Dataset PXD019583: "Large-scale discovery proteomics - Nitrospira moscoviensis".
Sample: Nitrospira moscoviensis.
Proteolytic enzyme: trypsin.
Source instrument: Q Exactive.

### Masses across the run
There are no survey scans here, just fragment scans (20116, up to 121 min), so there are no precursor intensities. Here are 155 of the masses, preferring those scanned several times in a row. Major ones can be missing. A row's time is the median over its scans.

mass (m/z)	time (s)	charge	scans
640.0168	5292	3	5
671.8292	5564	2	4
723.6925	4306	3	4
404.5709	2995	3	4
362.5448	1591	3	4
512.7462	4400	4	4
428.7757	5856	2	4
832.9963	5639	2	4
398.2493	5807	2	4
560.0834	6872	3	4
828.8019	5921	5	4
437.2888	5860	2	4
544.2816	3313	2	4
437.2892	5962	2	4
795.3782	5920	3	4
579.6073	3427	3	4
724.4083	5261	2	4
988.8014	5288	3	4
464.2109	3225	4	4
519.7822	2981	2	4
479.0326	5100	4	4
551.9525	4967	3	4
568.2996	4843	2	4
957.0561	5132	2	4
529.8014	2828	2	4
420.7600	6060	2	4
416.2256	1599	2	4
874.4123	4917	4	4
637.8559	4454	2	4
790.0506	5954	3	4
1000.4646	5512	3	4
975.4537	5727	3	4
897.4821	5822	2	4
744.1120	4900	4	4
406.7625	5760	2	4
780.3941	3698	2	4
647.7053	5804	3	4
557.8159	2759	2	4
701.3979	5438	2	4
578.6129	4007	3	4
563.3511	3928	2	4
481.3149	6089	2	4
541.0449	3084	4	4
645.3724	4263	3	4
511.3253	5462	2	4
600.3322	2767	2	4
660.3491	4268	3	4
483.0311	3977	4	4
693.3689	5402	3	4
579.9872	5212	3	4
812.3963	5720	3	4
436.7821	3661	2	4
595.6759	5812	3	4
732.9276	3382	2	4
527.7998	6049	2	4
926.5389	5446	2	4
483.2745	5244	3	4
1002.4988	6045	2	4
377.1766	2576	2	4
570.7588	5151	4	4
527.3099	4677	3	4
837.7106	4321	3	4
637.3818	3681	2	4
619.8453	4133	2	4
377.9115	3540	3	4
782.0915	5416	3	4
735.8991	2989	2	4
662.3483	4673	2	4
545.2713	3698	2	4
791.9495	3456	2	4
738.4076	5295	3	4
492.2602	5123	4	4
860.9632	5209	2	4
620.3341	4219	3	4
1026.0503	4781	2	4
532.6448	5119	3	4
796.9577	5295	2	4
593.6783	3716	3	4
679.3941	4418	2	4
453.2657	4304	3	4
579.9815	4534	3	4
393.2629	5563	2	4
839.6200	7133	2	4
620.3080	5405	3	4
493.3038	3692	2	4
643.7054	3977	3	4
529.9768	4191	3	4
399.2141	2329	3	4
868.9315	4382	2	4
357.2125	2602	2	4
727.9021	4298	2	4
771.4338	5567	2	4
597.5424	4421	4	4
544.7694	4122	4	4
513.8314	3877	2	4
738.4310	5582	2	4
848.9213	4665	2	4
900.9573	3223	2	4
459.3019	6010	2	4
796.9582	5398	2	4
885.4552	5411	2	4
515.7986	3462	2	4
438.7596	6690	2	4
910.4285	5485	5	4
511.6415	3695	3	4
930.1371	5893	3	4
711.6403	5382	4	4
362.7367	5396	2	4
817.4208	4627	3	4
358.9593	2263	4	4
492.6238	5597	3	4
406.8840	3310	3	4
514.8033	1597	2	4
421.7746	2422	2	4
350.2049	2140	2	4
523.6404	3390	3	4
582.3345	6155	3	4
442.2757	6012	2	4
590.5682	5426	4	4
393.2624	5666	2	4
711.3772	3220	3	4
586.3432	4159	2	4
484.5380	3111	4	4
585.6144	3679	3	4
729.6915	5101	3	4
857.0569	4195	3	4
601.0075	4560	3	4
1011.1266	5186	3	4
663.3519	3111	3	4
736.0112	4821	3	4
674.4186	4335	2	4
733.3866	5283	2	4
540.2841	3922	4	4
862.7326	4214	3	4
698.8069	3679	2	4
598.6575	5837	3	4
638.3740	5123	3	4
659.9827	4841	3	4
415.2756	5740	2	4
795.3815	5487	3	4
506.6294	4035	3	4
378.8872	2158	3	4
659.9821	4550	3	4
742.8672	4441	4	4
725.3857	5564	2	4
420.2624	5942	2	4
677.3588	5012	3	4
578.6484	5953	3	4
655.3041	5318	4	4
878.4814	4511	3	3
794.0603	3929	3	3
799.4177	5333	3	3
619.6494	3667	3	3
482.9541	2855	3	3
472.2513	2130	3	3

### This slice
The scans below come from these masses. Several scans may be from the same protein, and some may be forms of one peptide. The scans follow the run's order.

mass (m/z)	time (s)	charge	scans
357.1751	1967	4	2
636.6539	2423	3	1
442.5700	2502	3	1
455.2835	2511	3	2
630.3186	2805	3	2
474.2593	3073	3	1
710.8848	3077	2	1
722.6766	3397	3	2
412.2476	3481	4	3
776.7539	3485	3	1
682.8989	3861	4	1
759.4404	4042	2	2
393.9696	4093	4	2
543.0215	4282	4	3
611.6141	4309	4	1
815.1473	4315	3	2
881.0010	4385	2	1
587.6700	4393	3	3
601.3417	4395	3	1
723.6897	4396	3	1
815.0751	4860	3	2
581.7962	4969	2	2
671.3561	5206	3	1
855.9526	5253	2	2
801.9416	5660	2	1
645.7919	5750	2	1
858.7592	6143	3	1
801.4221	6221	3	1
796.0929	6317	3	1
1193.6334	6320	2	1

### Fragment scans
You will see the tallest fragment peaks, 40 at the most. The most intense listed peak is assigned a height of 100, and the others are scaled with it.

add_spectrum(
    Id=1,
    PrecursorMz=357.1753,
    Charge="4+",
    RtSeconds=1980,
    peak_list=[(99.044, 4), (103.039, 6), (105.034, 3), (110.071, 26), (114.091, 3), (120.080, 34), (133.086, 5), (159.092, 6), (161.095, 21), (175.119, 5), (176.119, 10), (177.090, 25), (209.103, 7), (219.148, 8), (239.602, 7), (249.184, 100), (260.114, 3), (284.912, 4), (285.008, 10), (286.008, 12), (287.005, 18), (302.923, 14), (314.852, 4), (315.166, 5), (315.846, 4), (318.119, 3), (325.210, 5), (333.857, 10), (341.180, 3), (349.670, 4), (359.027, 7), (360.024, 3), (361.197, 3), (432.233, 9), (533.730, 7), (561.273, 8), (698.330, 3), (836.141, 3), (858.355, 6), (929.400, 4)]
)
Labelled peaks:
110.071  imm(H)
120.080  imm(F)
159.092  imm(W)
175.119  y1
349.670  y5^2
361.197  y2
432.233  y3
533.730  y8^2
561.273  y4
698.330  y5
858.355  y6
929.400  y7
Peptide matches:
#1 IFVHAC[Carbamidomethyl]HEAWR (confident)
From: Putative CRISPR-associated protein Cas8a1/Csx13 (NITMOv2_1505, A0A0K2GAE4)

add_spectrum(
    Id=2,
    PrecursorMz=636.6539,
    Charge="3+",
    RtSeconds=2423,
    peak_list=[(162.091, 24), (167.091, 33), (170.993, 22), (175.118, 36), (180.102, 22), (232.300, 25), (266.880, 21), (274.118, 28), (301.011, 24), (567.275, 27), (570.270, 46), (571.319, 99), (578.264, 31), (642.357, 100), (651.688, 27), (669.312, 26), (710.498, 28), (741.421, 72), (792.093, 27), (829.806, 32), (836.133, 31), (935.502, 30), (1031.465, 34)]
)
Labelled peaks:
175.118  y1
274.118  b3-H2O
571.319  y5
642.357  y6
669.312  b14^2
741.421  y7
935.502  y9
Peptide matches:
#1 FSGATHGLMAGHVAPEAVR (fairly confident)
From: Dihydroxy-acid dehydratase (ilvD, A0A0K2GGT9)

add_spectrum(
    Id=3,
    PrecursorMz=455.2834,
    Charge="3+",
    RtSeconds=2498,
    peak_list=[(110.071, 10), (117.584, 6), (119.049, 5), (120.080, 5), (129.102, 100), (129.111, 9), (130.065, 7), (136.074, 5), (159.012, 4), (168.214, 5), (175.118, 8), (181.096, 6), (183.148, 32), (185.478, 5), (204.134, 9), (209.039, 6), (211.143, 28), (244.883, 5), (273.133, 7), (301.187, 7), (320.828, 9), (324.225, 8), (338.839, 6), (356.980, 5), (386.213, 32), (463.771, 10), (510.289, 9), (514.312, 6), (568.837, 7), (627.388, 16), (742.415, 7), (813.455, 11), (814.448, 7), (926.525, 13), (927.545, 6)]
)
Labelled peaks:
175.118  y1
211.143  b2-NH3
324.225  int PLL
386.213  y4
463.771  y9^2
510.289  int PLLAD
514.312  y5
568.837  y11^2
627.388  y6
742.415  y7
813.455  y8
926.525  y9
Peptide matches:
#1 KVPLLADLKPGGR (confident)
From: Dihydroxy-acid dehydratase (ilvD, A0A0K2GGT9)

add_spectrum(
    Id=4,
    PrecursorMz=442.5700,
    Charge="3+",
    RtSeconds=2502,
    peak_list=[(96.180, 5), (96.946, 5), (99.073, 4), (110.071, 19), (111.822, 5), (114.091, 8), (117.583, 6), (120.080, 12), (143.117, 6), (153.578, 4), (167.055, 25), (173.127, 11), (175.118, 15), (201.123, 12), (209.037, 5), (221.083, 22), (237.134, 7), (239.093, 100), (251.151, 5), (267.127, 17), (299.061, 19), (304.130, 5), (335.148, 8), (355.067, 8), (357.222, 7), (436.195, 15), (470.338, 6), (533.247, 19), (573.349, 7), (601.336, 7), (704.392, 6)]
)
Labelled peaks:
110.071  imm(H)
143.117  a2
175.118  y1
267.127  y4^2
335.148  y2
436.195  y3
533.247  y4
Peptide matches:
#1 GLLHSLTAPTC[Carbamidomethyl]R (fairly confident)
From: Putative CRISPR-associated protein Cas8a1/Csx13 (NITMOv2_1505, A0A0K2GAE4)

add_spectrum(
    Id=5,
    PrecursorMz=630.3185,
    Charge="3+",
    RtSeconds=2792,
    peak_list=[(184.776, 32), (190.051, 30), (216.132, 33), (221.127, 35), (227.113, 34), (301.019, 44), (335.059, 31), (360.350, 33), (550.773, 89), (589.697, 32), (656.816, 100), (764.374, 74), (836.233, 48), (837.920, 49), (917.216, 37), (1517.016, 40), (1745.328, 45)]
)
Labelled peaks:
550.773  y8^2
656.816  y10^2
764.374  y12^2
837.920  y13^2
Peptide matches:
#1 LTFSKPDHDRFPC[Carbamidomethyl]LR (fairly confident)
From: 1-deoxy-D-xylulose 5-phosphate reductoisomerase (dxr, A0A0K2GA35)

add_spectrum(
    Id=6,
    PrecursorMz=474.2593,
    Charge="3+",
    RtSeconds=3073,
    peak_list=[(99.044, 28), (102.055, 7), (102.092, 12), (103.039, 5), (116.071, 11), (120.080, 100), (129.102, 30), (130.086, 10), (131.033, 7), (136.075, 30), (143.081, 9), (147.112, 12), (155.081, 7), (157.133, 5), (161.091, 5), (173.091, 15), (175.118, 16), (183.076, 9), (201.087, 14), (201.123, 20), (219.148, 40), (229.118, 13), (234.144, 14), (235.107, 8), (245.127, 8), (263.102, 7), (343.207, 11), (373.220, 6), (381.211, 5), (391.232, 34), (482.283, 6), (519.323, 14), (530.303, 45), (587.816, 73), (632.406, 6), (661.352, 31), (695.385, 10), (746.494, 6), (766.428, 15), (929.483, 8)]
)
Labelled peaks:
120.080  imm(F)
136.075  imm(Y)
175.118  y1
201.123  int DL-CO
219.148  a2
229.118  int DL
235.107  int YA
263.102  int FD
343.207  y3
482.283  y4-NH3
530.303  y9^2
587.816  y10^2
661.352  y11^2
695.385  y6-NH3
766.428  y7-NH3
929.483  y8-NH3
Peptide matches:
#1 VFDLYANVRPAR (fairly confident)
From: Isocitrate dehydrogenase [NAD] catalytic subunit 5, mitochondrial (IDH, A0A0K2GFJ5)

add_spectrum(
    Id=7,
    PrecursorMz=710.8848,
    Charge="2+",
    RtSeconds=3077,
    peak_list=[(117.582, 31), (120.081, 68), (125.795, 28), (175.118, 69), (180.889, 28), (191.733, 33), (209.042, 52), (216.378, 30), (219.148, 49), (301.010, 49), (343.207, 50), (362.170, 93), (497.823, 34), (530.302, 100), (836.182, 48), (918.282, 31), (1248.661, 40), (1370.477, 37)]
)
Same neutral mass as scan 6, in a different charge state and at about the same time. Shared peaks include scan 6's y1, y3 and y9^2.
Labelled peaks:
120.081  imm(F)
175.118  y1
219.148  a2
343.207  y3
362.170  b3
530.302  y9^2
Peptide matches:
#1 VFDLYANVRPAR (fairly confident)
From: Isocitrate dehydrogenase [NAD] catalytic subunit 5, mitochondrial (IDH, A0A0K2GFJ5)

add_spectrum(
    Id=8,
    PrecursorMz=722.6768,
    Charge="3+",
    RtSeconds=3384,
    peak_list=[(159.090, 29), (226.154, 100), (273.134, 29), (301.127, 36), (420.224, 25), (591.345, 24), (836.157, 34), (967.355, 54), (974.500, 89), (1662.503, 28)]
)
Labelled peaks:
159.090  imm(W)
226.154  int PK
273.134  a2
301.127  b2
420.224  y3
967.355  b7
974.500  y8
Peptide matches:
#1 HYC[Carbamidomethyl]QTYNPKPGTLWSWK (fairly confident)
From: Appr-1-p processing enzyme family protein (NITMOv2_0033, A0A0K2G7B8)

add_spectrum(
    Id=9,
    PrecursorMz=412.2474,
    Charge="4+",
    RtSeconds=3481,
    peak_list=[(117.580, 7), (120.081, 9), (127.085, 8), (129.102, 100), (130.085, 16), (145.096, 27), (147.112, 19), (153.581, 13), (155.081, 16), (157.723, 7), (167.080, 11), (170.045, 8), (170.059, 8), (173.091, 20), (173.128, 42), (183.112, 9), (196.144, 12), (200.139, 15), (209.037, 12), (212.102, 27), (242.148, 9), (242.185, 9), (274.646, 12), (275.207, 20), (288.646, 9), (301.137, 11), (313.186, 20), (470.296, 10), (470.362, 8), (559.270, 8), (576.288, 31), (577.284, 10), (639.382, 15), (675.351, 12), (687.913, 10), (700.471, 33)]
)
Labelled peaks:
129.102  y1-H2O
130.085  y1-NH3
145.096  a2
147.112  y1
155.081  b2-H2O
173.091  b2
275.207  y2
313.186  int LQA
576.288  int PNINH
639.382  y11^2
675.351  int PNINHV
687.913  y12^2
700.471  y6
Peptide matches:
#1 ATVPNINHVLQALKK (fairly confident)
From: Appr-1-p processing enzyme family protein (NITMOv2_0033, A0A0K2G7B8)

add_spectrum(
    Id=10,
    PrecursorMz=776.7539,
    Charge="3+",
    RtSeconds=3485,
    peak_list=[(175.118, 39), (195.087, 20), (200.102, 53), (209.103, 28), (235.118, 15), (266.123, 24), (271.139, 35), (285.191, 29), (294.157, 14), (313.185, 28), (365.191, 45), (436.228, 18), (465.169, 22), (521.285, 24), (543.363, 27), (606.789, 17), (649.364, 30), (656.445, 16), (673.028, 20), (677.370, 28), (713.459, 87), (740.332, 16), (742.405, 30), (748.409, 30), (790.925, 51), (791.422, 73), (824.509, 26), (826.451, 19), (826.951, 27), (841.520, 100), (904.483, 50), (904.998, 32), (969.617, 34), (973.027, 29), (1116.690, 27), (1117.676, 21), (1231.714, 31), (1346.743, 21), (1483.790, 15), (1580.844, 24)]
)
Labelled peaks:
175.118  y1
195.087  int HG
200.102  b3
209.103  int AH
235.118  int PH
266.123  int AHG
285.191  a4
294.157  int HGV
313.185  b4
365.191  int AHGV
465.169  int PHDD
521.285  b6
543.363  y5
606.789  b13^2
656.445  y6
677.370  b8
713.459  y7
740.332  int PHDDFK
742.405  y13^2
748.409  b9
790.925  y14^2
791.422  y14^2 13C
824.509  y8-NH3
826.451  y15^2
826.951  y15^2 13C
841.520  y8
904.483  y17^2
969.617  y9
973.027  y18^2
1116.690  y10
1231.714  y11
1346.743  y12
1483.790  y13
1580.844  y14
Peptide matches:
#1 AGAIAHGVAPHDDFKQGLALALR (confident)
From: Appr-1-p processing enzyme family protein (NITMOv2_0033, A0A0K2G7B8)

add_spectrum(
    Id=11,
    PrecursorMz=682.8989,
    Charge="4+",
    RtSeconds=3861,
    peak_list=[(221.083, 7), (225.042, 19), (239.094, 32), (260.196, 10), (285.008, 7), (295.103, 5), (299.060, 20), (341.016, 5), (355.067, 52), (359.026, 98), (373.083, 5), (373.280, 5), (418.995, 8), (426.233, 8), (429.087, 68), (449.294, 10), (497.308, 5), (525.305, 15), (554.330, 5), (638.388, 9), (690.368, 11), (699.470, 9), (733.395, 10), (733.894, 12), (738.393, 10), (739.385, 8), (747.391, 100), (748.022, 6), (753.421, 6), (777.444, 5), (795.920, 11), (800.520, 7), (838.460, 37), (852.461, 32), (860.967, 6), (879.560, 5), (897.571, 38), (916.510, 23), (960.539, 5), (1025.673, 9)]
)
Labelled peaks:
260.196  y2
373.280  y3
426.233  int PTGGL
449.294  y9^2
525.305  int PTGGLV
690.368  b12^2
699.470  y7
738.393  b13-H2O^2
747.391  b13^2
795.920  b14^2
800.520  y8
852.461  b15^2
879.560  y9-H2O
897.571  y9
916.510  b16^2
1025.673  y10
Peptide matches:
#1 ERDGQQVLRPLSNPIKPTGGLVILK (fairly confident)
From: Dihydroxy-acid dehydratase (ilvD, A0A0K2GGT9)

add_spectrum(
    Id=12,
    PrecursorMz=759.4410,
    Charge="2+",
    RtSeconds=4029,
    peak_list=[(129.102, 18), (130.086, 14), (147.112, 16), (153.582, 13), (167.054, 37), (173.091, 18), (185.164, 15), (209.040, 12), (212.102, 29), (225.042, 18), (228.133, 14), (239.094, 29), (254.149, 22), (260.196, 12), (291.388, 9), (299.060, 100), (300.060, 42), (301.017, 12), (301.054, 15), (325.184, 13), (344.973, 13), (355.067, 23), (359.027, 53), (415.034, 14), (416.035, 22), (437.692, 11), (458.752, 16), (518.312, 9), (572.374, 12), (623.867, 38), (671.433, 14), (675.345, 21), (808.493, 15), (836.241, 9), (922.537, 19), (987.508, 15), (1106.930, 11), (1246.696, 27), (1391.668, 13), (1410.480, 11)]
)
Relative to scan 9, the neutral mass is about 128.09 Da lighter. Recurring here: that scan's b2 and y1. Moved by the same mass, divided by the ion's charge: that scan's y6 to 572.374 (y5 here), y12^2 to 623.867 (y11^2 here).
Labelled peaks:
129.102  y1-H2O
130.086  y1-NH3
147.112  y1
173.091  b2
254.149  b3-H2O
260.196  y2
325.184  int PNI
518.312  y9^2
572.374  y5
623.867  y11^2
671.433  y6
808.493  y7
922.537  y8
1246.696  y11
Peptide matches:
#1 ATVPNINHVLQALK (confident)
From: Appr-1-p processing enzyme family protein (NITMOv2_0033, A0A0K2G7B8)

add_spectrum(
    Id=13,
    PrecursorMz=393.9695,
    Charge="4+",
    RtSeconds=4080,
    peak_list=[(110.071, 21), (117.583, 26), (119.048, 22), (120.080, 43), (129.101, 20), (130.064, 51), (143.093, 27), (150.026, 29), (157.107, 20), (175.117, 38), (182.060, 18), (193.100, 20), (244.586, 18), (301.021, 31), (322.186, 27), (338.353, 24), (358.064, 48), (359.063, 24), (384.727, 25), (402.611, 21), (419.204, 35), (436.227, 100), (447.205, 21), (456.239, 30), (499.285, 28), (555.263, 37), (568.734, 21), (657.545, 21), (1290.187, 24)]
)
Labelled peaks:
120.080  imm(F)
157.107  y1-H2O
175.117  y1
322.186  y2
419.204  y3-NH3
436.227  y3
456.239  b7^2
555.263  b4
Peptide matches:
#1 RPWDKIDIINFR (tentative)
#2 RPWDKLDIINFR (doubtful)
From: Isocitrate dehydrogenase [NAD] catalytic subunit 5, mitochondrial (IDH, A0A0K2GFJ5)

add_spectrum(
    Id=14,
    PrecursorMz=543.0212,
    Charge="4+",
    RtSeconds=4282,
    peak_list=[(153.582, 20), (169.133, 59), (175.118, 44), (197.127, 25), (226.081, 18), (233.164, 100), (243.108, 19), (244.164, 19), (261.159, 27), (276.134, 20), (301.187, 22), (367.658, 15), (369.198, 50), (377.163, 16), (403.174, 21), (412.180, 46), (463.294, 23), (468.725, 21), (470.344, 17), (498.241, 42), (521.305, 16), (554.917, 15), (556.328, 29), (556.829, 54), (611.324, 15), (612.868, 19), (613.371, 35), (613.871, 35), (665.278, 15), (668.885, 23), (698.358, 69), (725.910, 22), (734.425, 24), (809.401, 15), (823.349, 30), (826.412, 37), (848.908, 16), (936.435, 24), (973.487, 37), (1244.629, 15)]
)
Labelled peaks:
175.118  y1
233.164  a2
261.159  b2
369.198  y3
498.241  y4
611.324  y5
698.358  y6
826.412  y7
973.487  y8
1244.629  y11
Peptide matches:
#1 IFPVDSEHSAIFQSLEGHR (confident)
From: 1-deoxy-D-xylulose 5-phosphate reductoisomerase (dxr, A0A0K2GA35)

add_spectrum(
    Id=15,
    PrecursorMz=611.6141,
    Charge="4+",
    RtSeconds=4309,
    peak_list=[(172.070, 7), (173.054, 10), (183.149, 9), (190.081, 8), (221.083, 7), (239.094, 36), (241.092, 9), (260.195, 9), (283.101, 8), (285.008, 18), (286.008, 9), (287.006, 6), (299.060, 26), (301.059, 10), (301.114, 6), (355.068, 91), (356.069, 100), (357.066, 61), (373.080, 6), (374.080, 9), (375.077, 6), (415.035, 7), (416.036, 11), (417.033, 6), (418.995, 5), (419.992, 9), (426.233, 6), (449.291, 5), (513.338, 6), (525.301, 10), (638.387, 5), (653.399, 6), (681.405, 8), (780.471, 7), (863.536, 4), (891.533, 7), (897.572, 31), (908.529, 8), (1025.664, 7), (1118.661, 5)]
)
Compared with scan 11, the neutral mass is about 285.14 Da lighter. The peaks in common include scan 11's y2, y9, y9^2 and y10.
Labelled peaks:
173.054  b2
260.195  y2
283.101  b3-H2O
301.114  b3
449.291  y9^2
513.338  y10^2
897.572  y9
1025.664  y10
Peptide matches:
#1 DGQQVLRPLSNPIKPTGGLVILK (tentative)
From: Dihydroxy-acid dehydratase (ilvD, A0A0K2GGT9), if the peptide is right

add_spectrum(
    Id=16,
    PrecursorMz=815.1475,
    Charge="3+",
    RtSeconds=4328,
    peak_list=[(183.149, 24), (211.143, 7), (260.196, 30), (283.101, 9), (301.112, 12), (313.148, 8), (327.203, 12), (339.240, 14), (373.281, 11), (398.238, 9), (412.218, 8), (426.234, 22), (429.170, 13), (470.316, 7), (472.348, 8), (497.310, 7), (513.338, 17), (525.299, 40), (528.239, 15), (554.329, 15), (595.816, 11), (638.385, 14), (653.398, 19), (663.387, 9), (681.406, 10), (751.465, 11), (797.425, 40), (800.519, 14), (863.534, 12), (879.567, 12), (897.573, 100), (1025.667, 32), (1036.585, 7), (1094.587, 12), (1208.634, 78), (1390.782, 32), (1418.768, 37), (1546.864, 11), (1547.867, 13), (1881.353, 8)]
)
Compared with scan 11, this peptide measures about 285.15 Da lighter. The peaks in common include that scan's y2, y3, y8, y9 and y10.
Labelled peaks:
183.149  int PL-CO
211.143  int PL
260.196  y2
283.101  b3-H2O
301.112  b3
313.148  int PTGG
327.203  int KPT
339.240  int PIK
373.281  y3
412.218  int PLSN
426.234  int PTGGL
429.170  b4
472.348  y4
513.338  y10^2
525.299  int PTGGLV
528.239  b5
595.816  b11-H2O^2
797.425  b7
800.519  y8
879.567  y9-H2O
897.573  y9
1025.667  y10
1094.587  b10
1208.634  b11
1390.782  a13
1418.768  b13
1546.864  b14
1547.867  b14 13C
Peptide matches:
#1 DGQQVLRPLSNPIKPTGGLVILK (confident)
From: Dihydroxy-acid dehydratase (ilvD, A0A0K2GGT9)

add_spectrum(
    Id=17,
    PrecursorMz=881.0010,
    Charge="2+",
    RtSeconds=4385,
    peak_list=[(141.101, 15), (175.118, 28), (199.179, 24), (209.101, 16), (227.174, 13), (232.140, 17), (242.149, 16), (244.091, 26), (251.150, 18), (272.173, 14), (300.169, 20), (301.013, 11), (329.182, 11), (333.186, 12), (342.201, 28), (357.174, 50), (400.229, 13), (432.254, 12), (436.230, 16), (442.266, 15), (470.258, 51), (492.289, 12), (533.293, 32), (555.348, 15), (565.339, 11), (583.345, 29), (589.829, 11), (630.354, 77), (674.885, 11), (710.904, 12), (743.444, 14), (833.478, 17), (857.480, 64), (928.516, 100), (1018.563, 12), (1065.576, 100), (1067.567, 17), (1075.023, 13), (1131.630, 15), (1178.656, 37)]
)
Labelled peaks:
175.118  y1
199.179  a2
209.101  int HA
227.174  b2
232.140  y2
242.149  int AGL
244.091  int DAG
251.150  int LH
333.186  y3
342.201  b3
357.174  int LDAG
432.254  y4
436.230  int LHAN
442.266  a5
470.258  b5
533.293  y10^2
555.348  a6
565.339  b6-H2O
583.345  b6
589.829  y11^2
630.354  y6
674.885  y13^2
743.444  y7
833.478  b8
857.480  y8
928.516  y9
1018.563  b10
1065.576  y10
1178.656  y11
Peptide matches:
#1 LLDAGLLHANLPTVTGR (confident)
From: Dihydroxy-acid dehydratase (ilvD, A0A0K2GGT9)

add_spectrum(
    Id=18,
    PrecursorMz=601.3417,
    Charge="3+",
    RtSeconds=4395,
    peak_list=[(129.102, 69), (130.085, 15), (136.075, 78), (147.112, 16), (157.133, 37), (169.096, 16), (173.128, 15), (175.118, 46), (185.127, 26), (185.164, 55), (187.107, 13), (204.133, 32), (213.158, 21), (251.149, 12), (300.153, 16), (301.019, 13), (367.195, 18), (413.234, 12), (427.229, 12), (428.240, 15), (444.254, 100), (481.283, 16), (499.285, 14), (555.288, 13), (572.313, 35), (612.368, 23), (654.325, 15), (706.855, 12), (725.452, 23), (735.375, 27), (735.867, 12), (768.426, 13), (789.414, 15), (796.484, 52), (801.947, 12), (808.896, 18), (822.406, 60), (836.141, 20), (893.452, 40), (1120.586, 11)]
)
Labelled peaks:
136.075  imm(Y)
157.133  int LA-CO
169.096  int PA
175.118  y1
185.127  int LA
300.153  int DLA
413.234  int DLAL
427.229  y4-NH3
444.254  y4
499.285  b5
555.288  y5-NH3
572.313  y5
612.368  b6
725.452  b7
735.375  y6
796.484  b8
801.947  y15^2
822.406  y7
Peptide matches:
#1 AKDLALLALASYQPATR (confident)
From: Putative CRISPR-associated protein Cas8a1/Csx13 (NITMOv2_1505, A0A0K2GAE4)

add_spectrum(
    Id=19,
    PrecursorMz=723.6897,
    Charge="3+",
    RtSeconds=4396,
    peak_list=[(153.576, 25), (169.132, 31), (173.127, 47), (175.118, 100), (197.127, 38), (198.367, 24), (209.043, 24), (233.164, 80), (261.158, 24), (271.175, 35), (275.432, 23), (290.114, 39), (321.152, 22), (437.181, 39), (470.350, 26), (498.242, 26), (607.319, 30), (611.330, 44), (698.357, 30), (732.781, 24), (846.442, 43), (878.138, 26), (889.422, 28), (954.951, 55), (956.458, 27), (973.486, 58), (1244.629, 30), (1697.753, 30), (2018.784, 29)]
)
Same neutral mass as scan 14, at another charge, but 2 min later. Shared peaks include that scan's b2, y1, y4, y5, y6, y8 and y11.
Labelled peaks:
169.132  int PV-CO
175.118  y1
197.127  int PV
233.164  a2
261.158  b2
498.242  y4
611.330  y5
698.357  y6
954.951  y17^2
956.458  y8-NH3
973.486  y8
1244.629  y11
Peptide matches:
#1 IFPVDSEHSAIFQSLEGHR (fairly confident)
From: 1-deoxy-D-xylulose 5-phosphate reductoisomerase (dxr, A0A0K2GA35)

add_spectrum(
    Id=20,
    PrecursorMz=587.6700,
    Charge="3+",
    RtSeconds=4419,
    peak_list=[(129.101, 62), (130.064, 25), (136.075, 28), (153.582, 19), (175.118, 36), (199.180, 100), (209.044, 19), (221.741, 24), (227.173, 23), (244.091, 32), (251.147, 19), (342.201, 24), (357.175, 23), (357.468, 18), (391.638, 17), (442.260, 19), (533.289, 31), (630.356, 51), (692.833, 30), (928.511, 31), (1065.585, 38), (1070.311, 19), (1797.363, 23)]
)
Same neutral mass as scan 17, in a different charge state. Shared peaks include that scan's b2, b3, y1, y6, y9, y10 and y10^2.
Labelled peaks:
175.118  y1
199.180  a2
227.173  b2
244.091  int DAG
251.147  int LH
342.201  b3
357.175  int LDAG
533.289  y10^2
630.356  y6
928.511  y9
1065.585  y10
Peptide matches:
#1 LLDAGLLHANLPTVTGR (fairly confident)
From: Dihydroxy-acid dehydratase (ilvD, A0A0K2GGT9)

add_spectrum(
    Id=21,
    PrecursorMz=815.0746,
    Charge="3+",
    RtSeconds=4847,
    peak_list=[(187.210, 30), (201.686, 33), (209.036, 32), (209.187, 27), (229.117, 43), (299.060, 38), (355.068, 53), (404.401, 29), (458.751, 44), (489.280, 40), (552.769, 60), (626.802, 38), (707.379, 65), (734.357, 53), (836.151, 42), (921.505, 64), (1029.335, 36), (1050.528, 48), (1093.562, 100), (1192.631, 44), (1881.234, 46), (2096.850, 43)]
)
Labelled peaks:
229.117  b2
489.280  y5
552.769  b9^2
707.379  y7
734.357  b6
921.505  y9
1050.528  y19^2
1093.562  y11
1192.631  y12
Peptide matches:
#1 VEDPRHPIC[Carbamidomethyl]FVGDTLFAGSIGR (fairly confident)
From: Putative Hydrolase with N-terminal DNA-binding domain (NITMOv2_4601, A0A0K2GJ50)

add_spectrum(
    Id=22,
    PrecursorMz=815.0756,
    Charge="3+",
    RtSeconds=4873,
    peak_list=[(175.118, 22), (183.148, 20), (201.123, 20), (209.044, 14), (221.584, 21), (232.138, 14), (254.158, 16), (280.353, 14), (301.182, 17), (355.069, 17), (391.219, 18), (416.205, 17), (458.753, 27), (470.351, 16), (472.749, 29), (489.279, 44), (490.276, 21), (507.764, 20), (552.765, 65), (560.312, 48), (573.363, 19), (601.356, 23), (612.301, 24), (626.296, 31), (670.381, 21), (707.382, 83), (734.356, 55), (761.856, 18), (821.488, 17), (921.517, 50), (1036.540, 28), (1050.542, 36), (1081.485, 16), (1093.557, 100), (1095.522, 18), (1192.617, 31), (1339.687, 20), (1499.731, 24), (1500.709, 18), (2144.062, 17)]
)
The same precursor as scan 21 and at about the same time. The peaks in common include that scan's b6, b9^2, y5, y7, y9, y11, y12 and y19^2.
Labelled peaks:
175.118  y1
201.123  a2
232.138  y2
254.158  int PR
391.219  int PRH
416.205  b7^2
472.749  b8^2
489.279  y5
552.765  b9^2
560.312  y6
601.356  int PRHPI
626.296  b10^2
707.382  y7
734.356  b6
761.856  b13^2
921.517  y9
1036.540  y10
1050.542  y19^2
1093.557  y11
1192.617  y12
1339.687  y13
1499.731  y14
Peptide matches:
#1 VEDPRHPIC[Carbamidomethyl]FVGDTLFAGSIGR (confident)
From: Putative Hydrolase with N-terminal DNA-binding domain (NITMOv2_4601, A0A0K2GJ50)

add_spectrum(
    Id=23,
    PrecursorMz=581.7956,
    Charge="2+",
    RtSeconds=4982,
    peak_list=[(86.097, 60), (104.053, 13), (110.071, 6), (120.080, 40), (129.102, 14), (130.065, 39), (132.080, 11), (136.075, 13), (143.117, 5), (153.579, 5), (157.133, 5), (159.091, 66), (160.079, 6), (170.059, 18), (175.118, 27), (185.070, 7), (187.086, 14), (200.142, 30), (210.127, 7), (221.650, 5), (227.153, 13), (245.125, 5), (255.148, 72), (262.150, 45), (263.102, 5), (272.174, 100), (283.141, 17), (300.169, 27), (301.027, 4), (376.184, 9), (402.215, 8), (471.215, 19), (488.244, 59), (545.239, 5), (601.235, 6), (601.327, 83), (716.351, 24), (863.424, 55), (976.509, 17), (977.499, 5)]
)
Labelled peaks:
86.097  imm(L/I)
120.080  imm(F)
159.091  imm(W)
175.118  y1
245.125  y2-NH3
262.150  y2
263.102  int FD
272.174  a2
300.169  b2
376.184  int LFD
471.215  y4-NH3
488.244  y4
601.327  y5
716.351  y6
863.424  y7
976.509  y8
Peptide matches:
#1 WLFDIPESR (confident)
From: 1-deoxy-D-xylulose 5-phosphate reductoisomerase (dxr, A0A0K2GA35)

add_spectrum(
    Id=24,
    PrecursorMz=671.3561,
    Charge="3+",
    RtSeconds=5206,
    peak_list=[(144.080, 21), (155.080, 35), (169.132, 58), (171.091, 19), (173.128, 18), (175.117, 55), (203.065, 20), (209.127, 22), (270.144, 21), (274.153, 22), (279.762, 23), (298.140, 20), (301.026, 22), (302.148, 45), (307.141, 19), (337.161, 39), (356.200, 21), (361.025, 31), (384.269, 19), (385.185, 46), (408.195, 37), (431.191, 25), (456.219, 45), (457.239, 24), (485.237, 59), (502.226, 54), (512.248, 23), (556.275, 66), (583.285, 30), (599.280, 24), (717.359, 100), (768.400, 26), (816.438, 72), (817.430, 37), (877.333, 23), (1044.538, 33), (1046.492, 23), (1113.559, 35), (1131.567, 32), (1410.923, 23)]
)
Labelled peaks: none made
Peptide matches: not identified

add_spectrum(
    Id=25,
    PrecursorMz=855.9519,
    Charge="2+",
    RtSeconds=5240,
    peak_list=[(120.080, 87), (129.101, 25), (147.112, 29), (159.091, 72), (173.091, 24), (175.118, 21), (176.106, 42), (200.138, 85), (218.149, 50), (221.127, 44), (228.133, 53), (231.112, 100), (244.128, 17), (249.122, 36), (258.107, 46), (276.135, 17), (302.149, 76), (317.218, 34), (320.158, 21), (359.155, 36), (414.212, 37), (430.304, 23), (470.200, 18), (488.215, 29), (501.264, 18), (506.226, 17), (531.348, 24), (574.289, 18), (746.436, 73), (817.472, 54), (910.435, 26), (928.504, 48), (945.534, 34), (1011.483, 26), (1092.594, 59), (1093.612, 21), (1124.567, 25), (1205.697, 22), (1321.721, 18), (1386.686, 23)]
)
Labelled peaks:
120.080  imm(F)
129.101  y1-H2O
147.112  y1
173.091  int TA
200.138  y2-H2O
218.149  y2
221.127  a2
231.112  b2-H2O
244.128  int TAA
249.122  b2
258.107  int AAD
276.135  int FQ
302.149  b3-H2O
317.218  y3
320.158  b3
359.155  int TAAD
430.304  y4
488.215  b5-H2O
506.226  b5
531.348  y5
746.436  y8
817.472  y9
928.504  y10-NH3
945.534  y10
1092.594  y11
1205.697  y12
Peptide matches:
#1 FTAADLFQAGGTTLVAK (confident)
From: Dihydroxy-acid dehydratase (ilvD, A0A0K2GGT9)
Probable co-eluting peptide: NIWIPSM[Oxidation]YGTYVITPEHLSGDR, 3+, precursor 855.75. Ions: y1 175.118, b2 228.133, b3 414.212, y8 910.435, y9 1011.483, y10 1124.567

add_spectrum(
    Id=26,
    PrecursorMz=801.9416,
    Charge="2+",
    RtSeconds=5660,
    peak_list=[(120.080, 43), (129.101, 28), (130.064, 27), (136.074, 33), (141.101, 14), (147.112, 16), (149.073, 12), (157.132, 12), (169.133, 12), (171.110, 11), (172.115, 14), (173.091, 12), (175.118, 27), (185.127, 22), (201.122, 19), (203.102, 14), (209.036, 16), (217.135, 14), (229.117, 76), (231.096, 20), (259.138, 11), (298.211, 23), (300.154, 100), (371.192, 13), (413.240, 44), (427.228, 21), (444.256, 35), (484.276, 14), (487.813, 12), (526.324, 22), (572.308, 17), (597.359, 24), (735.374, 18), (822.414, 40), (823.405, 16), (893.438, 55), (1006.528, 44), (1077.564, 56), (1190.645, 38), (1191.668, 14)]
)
Relative to scan 18, the neutral mass is about 199.13 Da lighter. The peaks in common include scan 18's y1, y4, y5, y6 and y7. Moved by the same mass: scan 18's b5 to 300.154 (b3 here), b6 to 413.240 (b4 here), b7 to 526.324 (b5 here), b8 to 597.359 (b6 here).
Labelled peaks:
136.074  imm(Y)
157.132  int LA-CO
173.091  int AT
175.118  y1
185.127  int LA
201.122  a2
229.117  b2
259.138  y2-NH3
298.211  int LAL
300.154  b3
413.240  b4
427.228  y4-NH3
444.256  y4
526.324  b5
572.308  y5
597.359  b6
735.374  y6
822.414  y7
893.438  y8
1006.528  y9
1077.564  y10
1190.645  y11
Peptide matches:
#1 DLALLALASYQPATR (confident)
From: Putative CRISPR-associated protein Cas8a1/Csx13 (NITMOv2_1505, A0A0K2GAE4)

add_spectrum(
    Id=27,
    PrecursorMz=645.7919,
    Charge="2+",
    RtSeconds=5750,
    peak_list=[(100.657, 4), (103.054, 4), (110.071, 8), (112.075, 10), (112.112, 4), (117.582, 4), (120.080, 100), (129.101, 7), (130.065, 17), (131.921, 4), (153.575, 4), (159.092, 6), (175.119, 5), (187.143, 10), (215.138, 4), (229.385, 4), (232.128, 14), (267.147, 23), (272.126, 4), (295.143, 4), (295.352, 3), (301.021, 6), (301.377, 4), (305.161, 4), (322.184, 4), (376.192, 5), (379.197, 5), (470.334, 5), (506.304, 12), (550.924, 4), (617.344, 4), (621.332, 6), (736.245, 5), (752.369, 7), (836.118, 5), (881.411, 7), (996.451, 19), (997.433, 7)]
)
Labelled peaks:
120.080  imm(F)
175.119  y1
267.147  a2
295.143  b2
305.161  y2-NH3
322.184  y2
506.304  y4
621.332  y5
752.369  y6
881.411  y7
996.451  y8
Peptide matches:
#1 FFDEMDALFR (confident)
From: Proteasome-associated ATPase (arc, A0A0K2GG68)

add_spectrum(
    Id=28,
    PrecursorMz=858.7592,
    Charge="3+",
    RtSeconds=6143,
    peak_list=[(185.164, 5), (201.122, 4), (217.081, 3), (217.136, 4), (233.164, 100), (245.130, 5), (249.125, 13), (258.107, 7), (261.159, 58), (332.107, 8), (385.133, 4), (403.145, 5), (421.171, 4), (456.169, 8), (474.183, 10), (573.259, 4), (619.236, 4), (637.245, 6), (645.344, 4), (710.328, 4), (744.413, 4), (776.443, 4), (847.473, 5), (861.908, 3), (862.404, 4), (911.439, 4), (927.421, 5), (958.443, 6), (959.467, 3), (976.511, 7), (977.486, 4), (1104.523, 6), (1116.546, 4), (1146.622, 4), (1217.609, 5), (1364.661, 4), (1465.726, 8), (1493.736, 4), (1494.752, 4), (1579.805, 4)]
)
Labelled peaks:
776.443  y7
847.473  y8
927.421  b10-NH3
976.511  y9
1146.622  y11
Peptide matches:
#1 IGGTMPAAMNAANEVAVEAFLNGGIR (tentative)
From: 1-deoxy-D-xylulose 5-phosphate reductoisomerase (dxr, A0A0K2GA35), if the peptide is right

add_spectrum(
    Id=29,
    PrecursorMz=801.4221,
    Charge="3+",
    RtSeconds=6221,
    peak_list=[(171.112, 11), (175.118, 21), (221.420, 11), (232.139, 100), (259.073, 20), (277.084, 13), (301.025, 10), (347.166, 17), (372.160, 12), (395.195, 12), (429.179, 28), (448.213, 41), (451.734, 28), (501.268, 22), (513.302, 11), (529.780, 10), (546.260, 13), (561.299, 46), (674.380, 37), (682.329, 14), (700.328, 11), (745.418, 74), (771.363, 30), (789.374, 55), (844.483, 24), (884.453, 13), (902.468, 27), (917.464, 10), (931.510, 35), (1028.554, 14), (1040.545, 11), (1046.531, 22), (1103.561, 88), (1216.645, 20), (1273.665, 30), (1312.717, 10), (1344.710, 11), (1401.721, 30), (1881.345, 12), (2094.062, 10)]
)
Labelled peaks:
171.112  int LG
175.118  y1
232.139  y2
259.073  b2-H2O
277.084  b2
347.166  y3
372.160  b3-H2O
429.179  b4-H2O
448.213  y4
546.260  b5
561.299  y5
674.380  y6
700.328  b7-H2O
745.418  y7
771.363  b8-H2O
789.374  b8
844.483  y8
884.453  b9-H2O
902.468  b9
931.510  y9
1040.545  b11-H2O
1046.531  y10
1103.561  y11
1216.645  y12
1273.665  y13
1344.710  y14
1401.721  y15
Peptide matches:
#1 EM[Oxidation]LGVTAAIVGAGLGDSVALLTDGR (confident)
From: Dihydroxy-acid dehydratase (ilvD, A0A0K2GGT9)

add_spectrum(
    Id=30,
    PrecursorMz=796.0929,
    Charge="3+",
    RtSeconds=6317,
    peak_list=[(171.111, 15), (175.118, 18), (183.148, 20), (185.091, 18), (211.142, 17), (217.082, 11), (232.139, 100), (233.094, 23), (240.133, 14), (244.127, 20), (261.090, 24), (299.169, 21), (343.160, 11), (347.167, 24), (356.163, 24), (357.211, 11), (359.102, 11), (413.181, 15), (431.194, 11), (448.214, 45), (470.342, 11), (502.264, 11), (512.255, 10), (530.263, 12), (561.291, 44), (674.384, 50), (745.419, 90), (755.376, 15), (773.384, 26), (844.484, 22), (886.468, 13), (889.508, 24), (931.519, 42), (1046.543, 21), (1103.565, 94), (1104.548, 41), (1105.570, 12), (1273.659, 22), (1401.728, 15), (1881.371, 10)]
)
Compared with scan 29, the neutral mass is about 15.99 Da lighter. Shared peaks include that scan's y4, y6, y7, y8, y9, y10, y11 and y15. Shifted by that mass: that scan's b2 to 261.090, b5 to 530.263, b8 to 773.384, b9 to 886.468.
Labelled peaks:
171.111  int LG
175.118  y1
217.082  int TD
232.139  y2
233.094  a2
244.127  int TAA
261.090  b2
299.169  int GAGL
343.160  int GLGD
347.167  y3
356.163  b3-H2O
357.211  int TAAI
413.181  b4-H2O
431.194  b4
448.214  y4
502.264  a5
512.255  b5-H2O
530.263  b5
674.384  y6
745.419  y7
755.376  b8-H2O
773.384  b8
844.484  y8
886.468  b9
931.519  y9
1046.543  y10
1103.565  y11
1401.728  y15
Peptide matches:
#1 EMLGVTAAIVGAGLGDSVALLTDGR (confident)
From: Dihydroxy-acid dehydratase (ilvD, A0A0K2GGT9)

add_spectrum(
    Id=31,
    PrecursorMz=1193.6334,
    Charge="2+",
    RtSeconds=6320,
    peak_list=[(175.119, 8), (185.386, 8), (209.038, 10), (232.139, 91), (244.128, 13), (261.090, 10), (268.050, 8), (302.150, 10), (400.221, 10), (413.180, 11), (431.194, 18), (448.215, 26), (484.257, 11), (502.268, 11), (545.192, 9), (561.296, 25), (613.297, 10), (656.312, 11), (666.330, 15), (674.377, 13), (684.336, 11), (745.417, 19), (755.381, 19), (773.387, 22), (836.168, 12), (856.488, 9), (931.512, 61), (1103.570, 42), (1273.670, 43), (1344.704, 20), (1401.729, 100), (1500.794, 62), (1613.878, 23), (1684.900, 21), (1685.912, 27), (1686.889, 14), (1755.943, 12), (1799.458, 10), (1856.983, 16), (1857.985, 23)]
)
Same neutral mass as scan 30, in a different charge state and at about the same time. Shared peaks include that scan's y1, y2, y4, y6, y7, y9, y11 and y15.
Labelled peaks:
175.119  y1
232.139  y2
244.128  int TAA
261.090  b2
302.150  int MLG
413.180  b4-H2O
431.194  b4
448.215  y4
561.296  y5
613.297  b6-H2O
674.377  y6
684.336  b7-H2O
745.417  y7
755.381  b8-H2O
773.387  b8
931.512  y9
1103.570  y11
1273.670  y13
1344.704  y14
1401.729  y15
1500.794  y16
1613.878  y17
1684.900  y18
1685.912  y18 13C
1755.943  y19
1856.983  y20
1857.985  y20 13C
Peptide matches:
#1 EMLGVTAAIVGAGLGDSVALLTDGR (confident)
From: Dihydroxy-acid dehydratase (ilvD, A0A0K2GGT9)

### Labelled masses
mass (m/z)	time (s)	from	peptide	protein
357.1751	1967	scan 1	IFVHAC[Carbamidomethyl]HEAWR	Putative CRISPR-associated protein Cas8a1/Csx13 (A0A0K2GAE4)
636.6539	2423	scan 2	FSGATHGLMAGHVAPEAVR	ilvD
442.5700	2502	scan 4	GLLHSLTAPTC[Carbamidomethyl]R	Putative CRISPR-associated protein Cas8a1/Csx13 (A0A0K2GAE4)
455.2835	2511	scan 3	KVPLLADLKPGGR	ilvD
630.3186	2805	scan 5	LTFSKPDHDRFPC[Carbamidomethyl]LR	dxr
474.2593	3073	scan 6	VFDLYANVRPAR	IDH
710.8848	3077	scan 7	VFDLYANVRPAR	IDH
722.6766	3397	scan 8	HYC[Carbamidomethyl]QTYNPKPGTLWSWK	Appr-1-p processing enzyme family protein (A0A0K2G7B8)
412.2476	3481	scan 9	ATVPNINHVLQALKK	Appr-1-p processing enzyme family protein (A0A0K2G7B8)
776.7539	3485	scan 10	AGAIAHGVAPHDDFKQGLALALR	Appr-1-p processing enzyme family protein (A0A0K2G7B8)
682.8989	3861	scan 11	ERDGQQVLRPLSNPIKPTGGLVILK	ilvD
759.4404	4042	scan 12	ATVPNINHVLQALK	Appr-1-p processing enzyme family protein (A0A0K2G7B8)
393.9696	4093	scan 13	RPWDKIDIINFR (I or L uncertain)	IDH
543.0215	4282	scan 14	IFPVDSEHSAIFQSLEGHR	dxr
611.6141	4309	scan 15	DGQQVLRPLSNPIKPTGGLVILK (uncertain)	ilvD, if the peptide is right
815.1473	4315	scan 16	DGQQVLRPLSNPIKPTGGLVILK	ilvD
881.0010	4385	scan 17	LLDAGLLHANLPTVTGR	ilvD
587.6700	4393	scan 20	LLDAGLLHANLPTVTGR	ilvD
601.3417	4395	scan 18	AKDLALLALASYQPATR	Putative CRISPR-associated protein Cas8a1/Csx13 (A0A0K2GAE4)
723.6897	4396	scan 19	IFPVDSEHSAIFQSLEGHR	dxr
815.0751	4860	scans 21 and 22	VEDPRHPIC[Carbamidomethyl]FVGDTLFAGSIGR	Putative Hydrolase with N-terminal DNA-binding domain (A0A0K2GJ50)
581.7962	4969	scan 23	WLFDIPESR	dxr
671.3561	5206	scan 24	unlabelled	-
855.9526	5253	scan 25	FTAADLFQAGGTTLVAK	ilvD
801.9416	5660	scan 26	DLALLALASYQPATR	Putative CRISPR-associated protein Cas8a1/Csx13 (A0A0K2GAE4)
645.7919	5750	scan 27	FFDEMDALFR	arc
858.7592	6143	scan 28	IGGTMPAAMNAANEVAVEAFLNGGIR (uncertain)	dxr, if the peptide is right
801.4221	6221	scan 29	EM[Oxidation]LGVTAAIVGAGLGDSVALLTDGR	ilvD
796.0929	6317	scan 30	EMLGVTAAIVGAGLGDSVALLTDGR	ilvD
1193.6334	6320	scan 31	EMLGVTAAIVGAGLGDSVALLTDGR	ilvD

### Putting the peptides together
- Scans 1, 4, 18 and 26: 4 peptides of Putative CRISPR-associated protein Cas8a1/Csx13 (NITMOv2_1505, A0A0K2GAE4). These scans cover residues 254-265, 379-389 and 467-483 of its 503 residues.
- Scans 2, 3, 11, 16, 17, 20, 25, 29, 30 and 31: 7 peptides of Dihydroxy-acid dehydratase (ilvD, A0A0K2GGT9). These scans cover residues 302-331, 333-349, 360-384 and 447-490 of its 557 residues. Scan 15 may belong here too.
- Scans 5, 14, 19 and 23: 3 peptides of 1-deoxy-D-xylulose 5-phosphate reductoisomerase (dxr, A0A0K2GA35). These scans cover residues 144-162, 225-233 and 293-307 of its 386 residues. Scan 28 may belong here too.
- Scans 6, 7 and 13: 2 peptides of Isocitrate dehydrogenase [NAD] catalytic subunit 5, mitochondrial (IDH, A0A0K2GFJ5). These scans cover residues 89-100 and 107-118 of its 337 residues.
- Scans 8, 9, 10 and 12: 4 peptides of Appr-1-p processing enzyme family protein (NITMOv2_0033, A0A0K2G7B8). These scans cover residues 14-36, 48-64 and 90-104 of its 161 residues.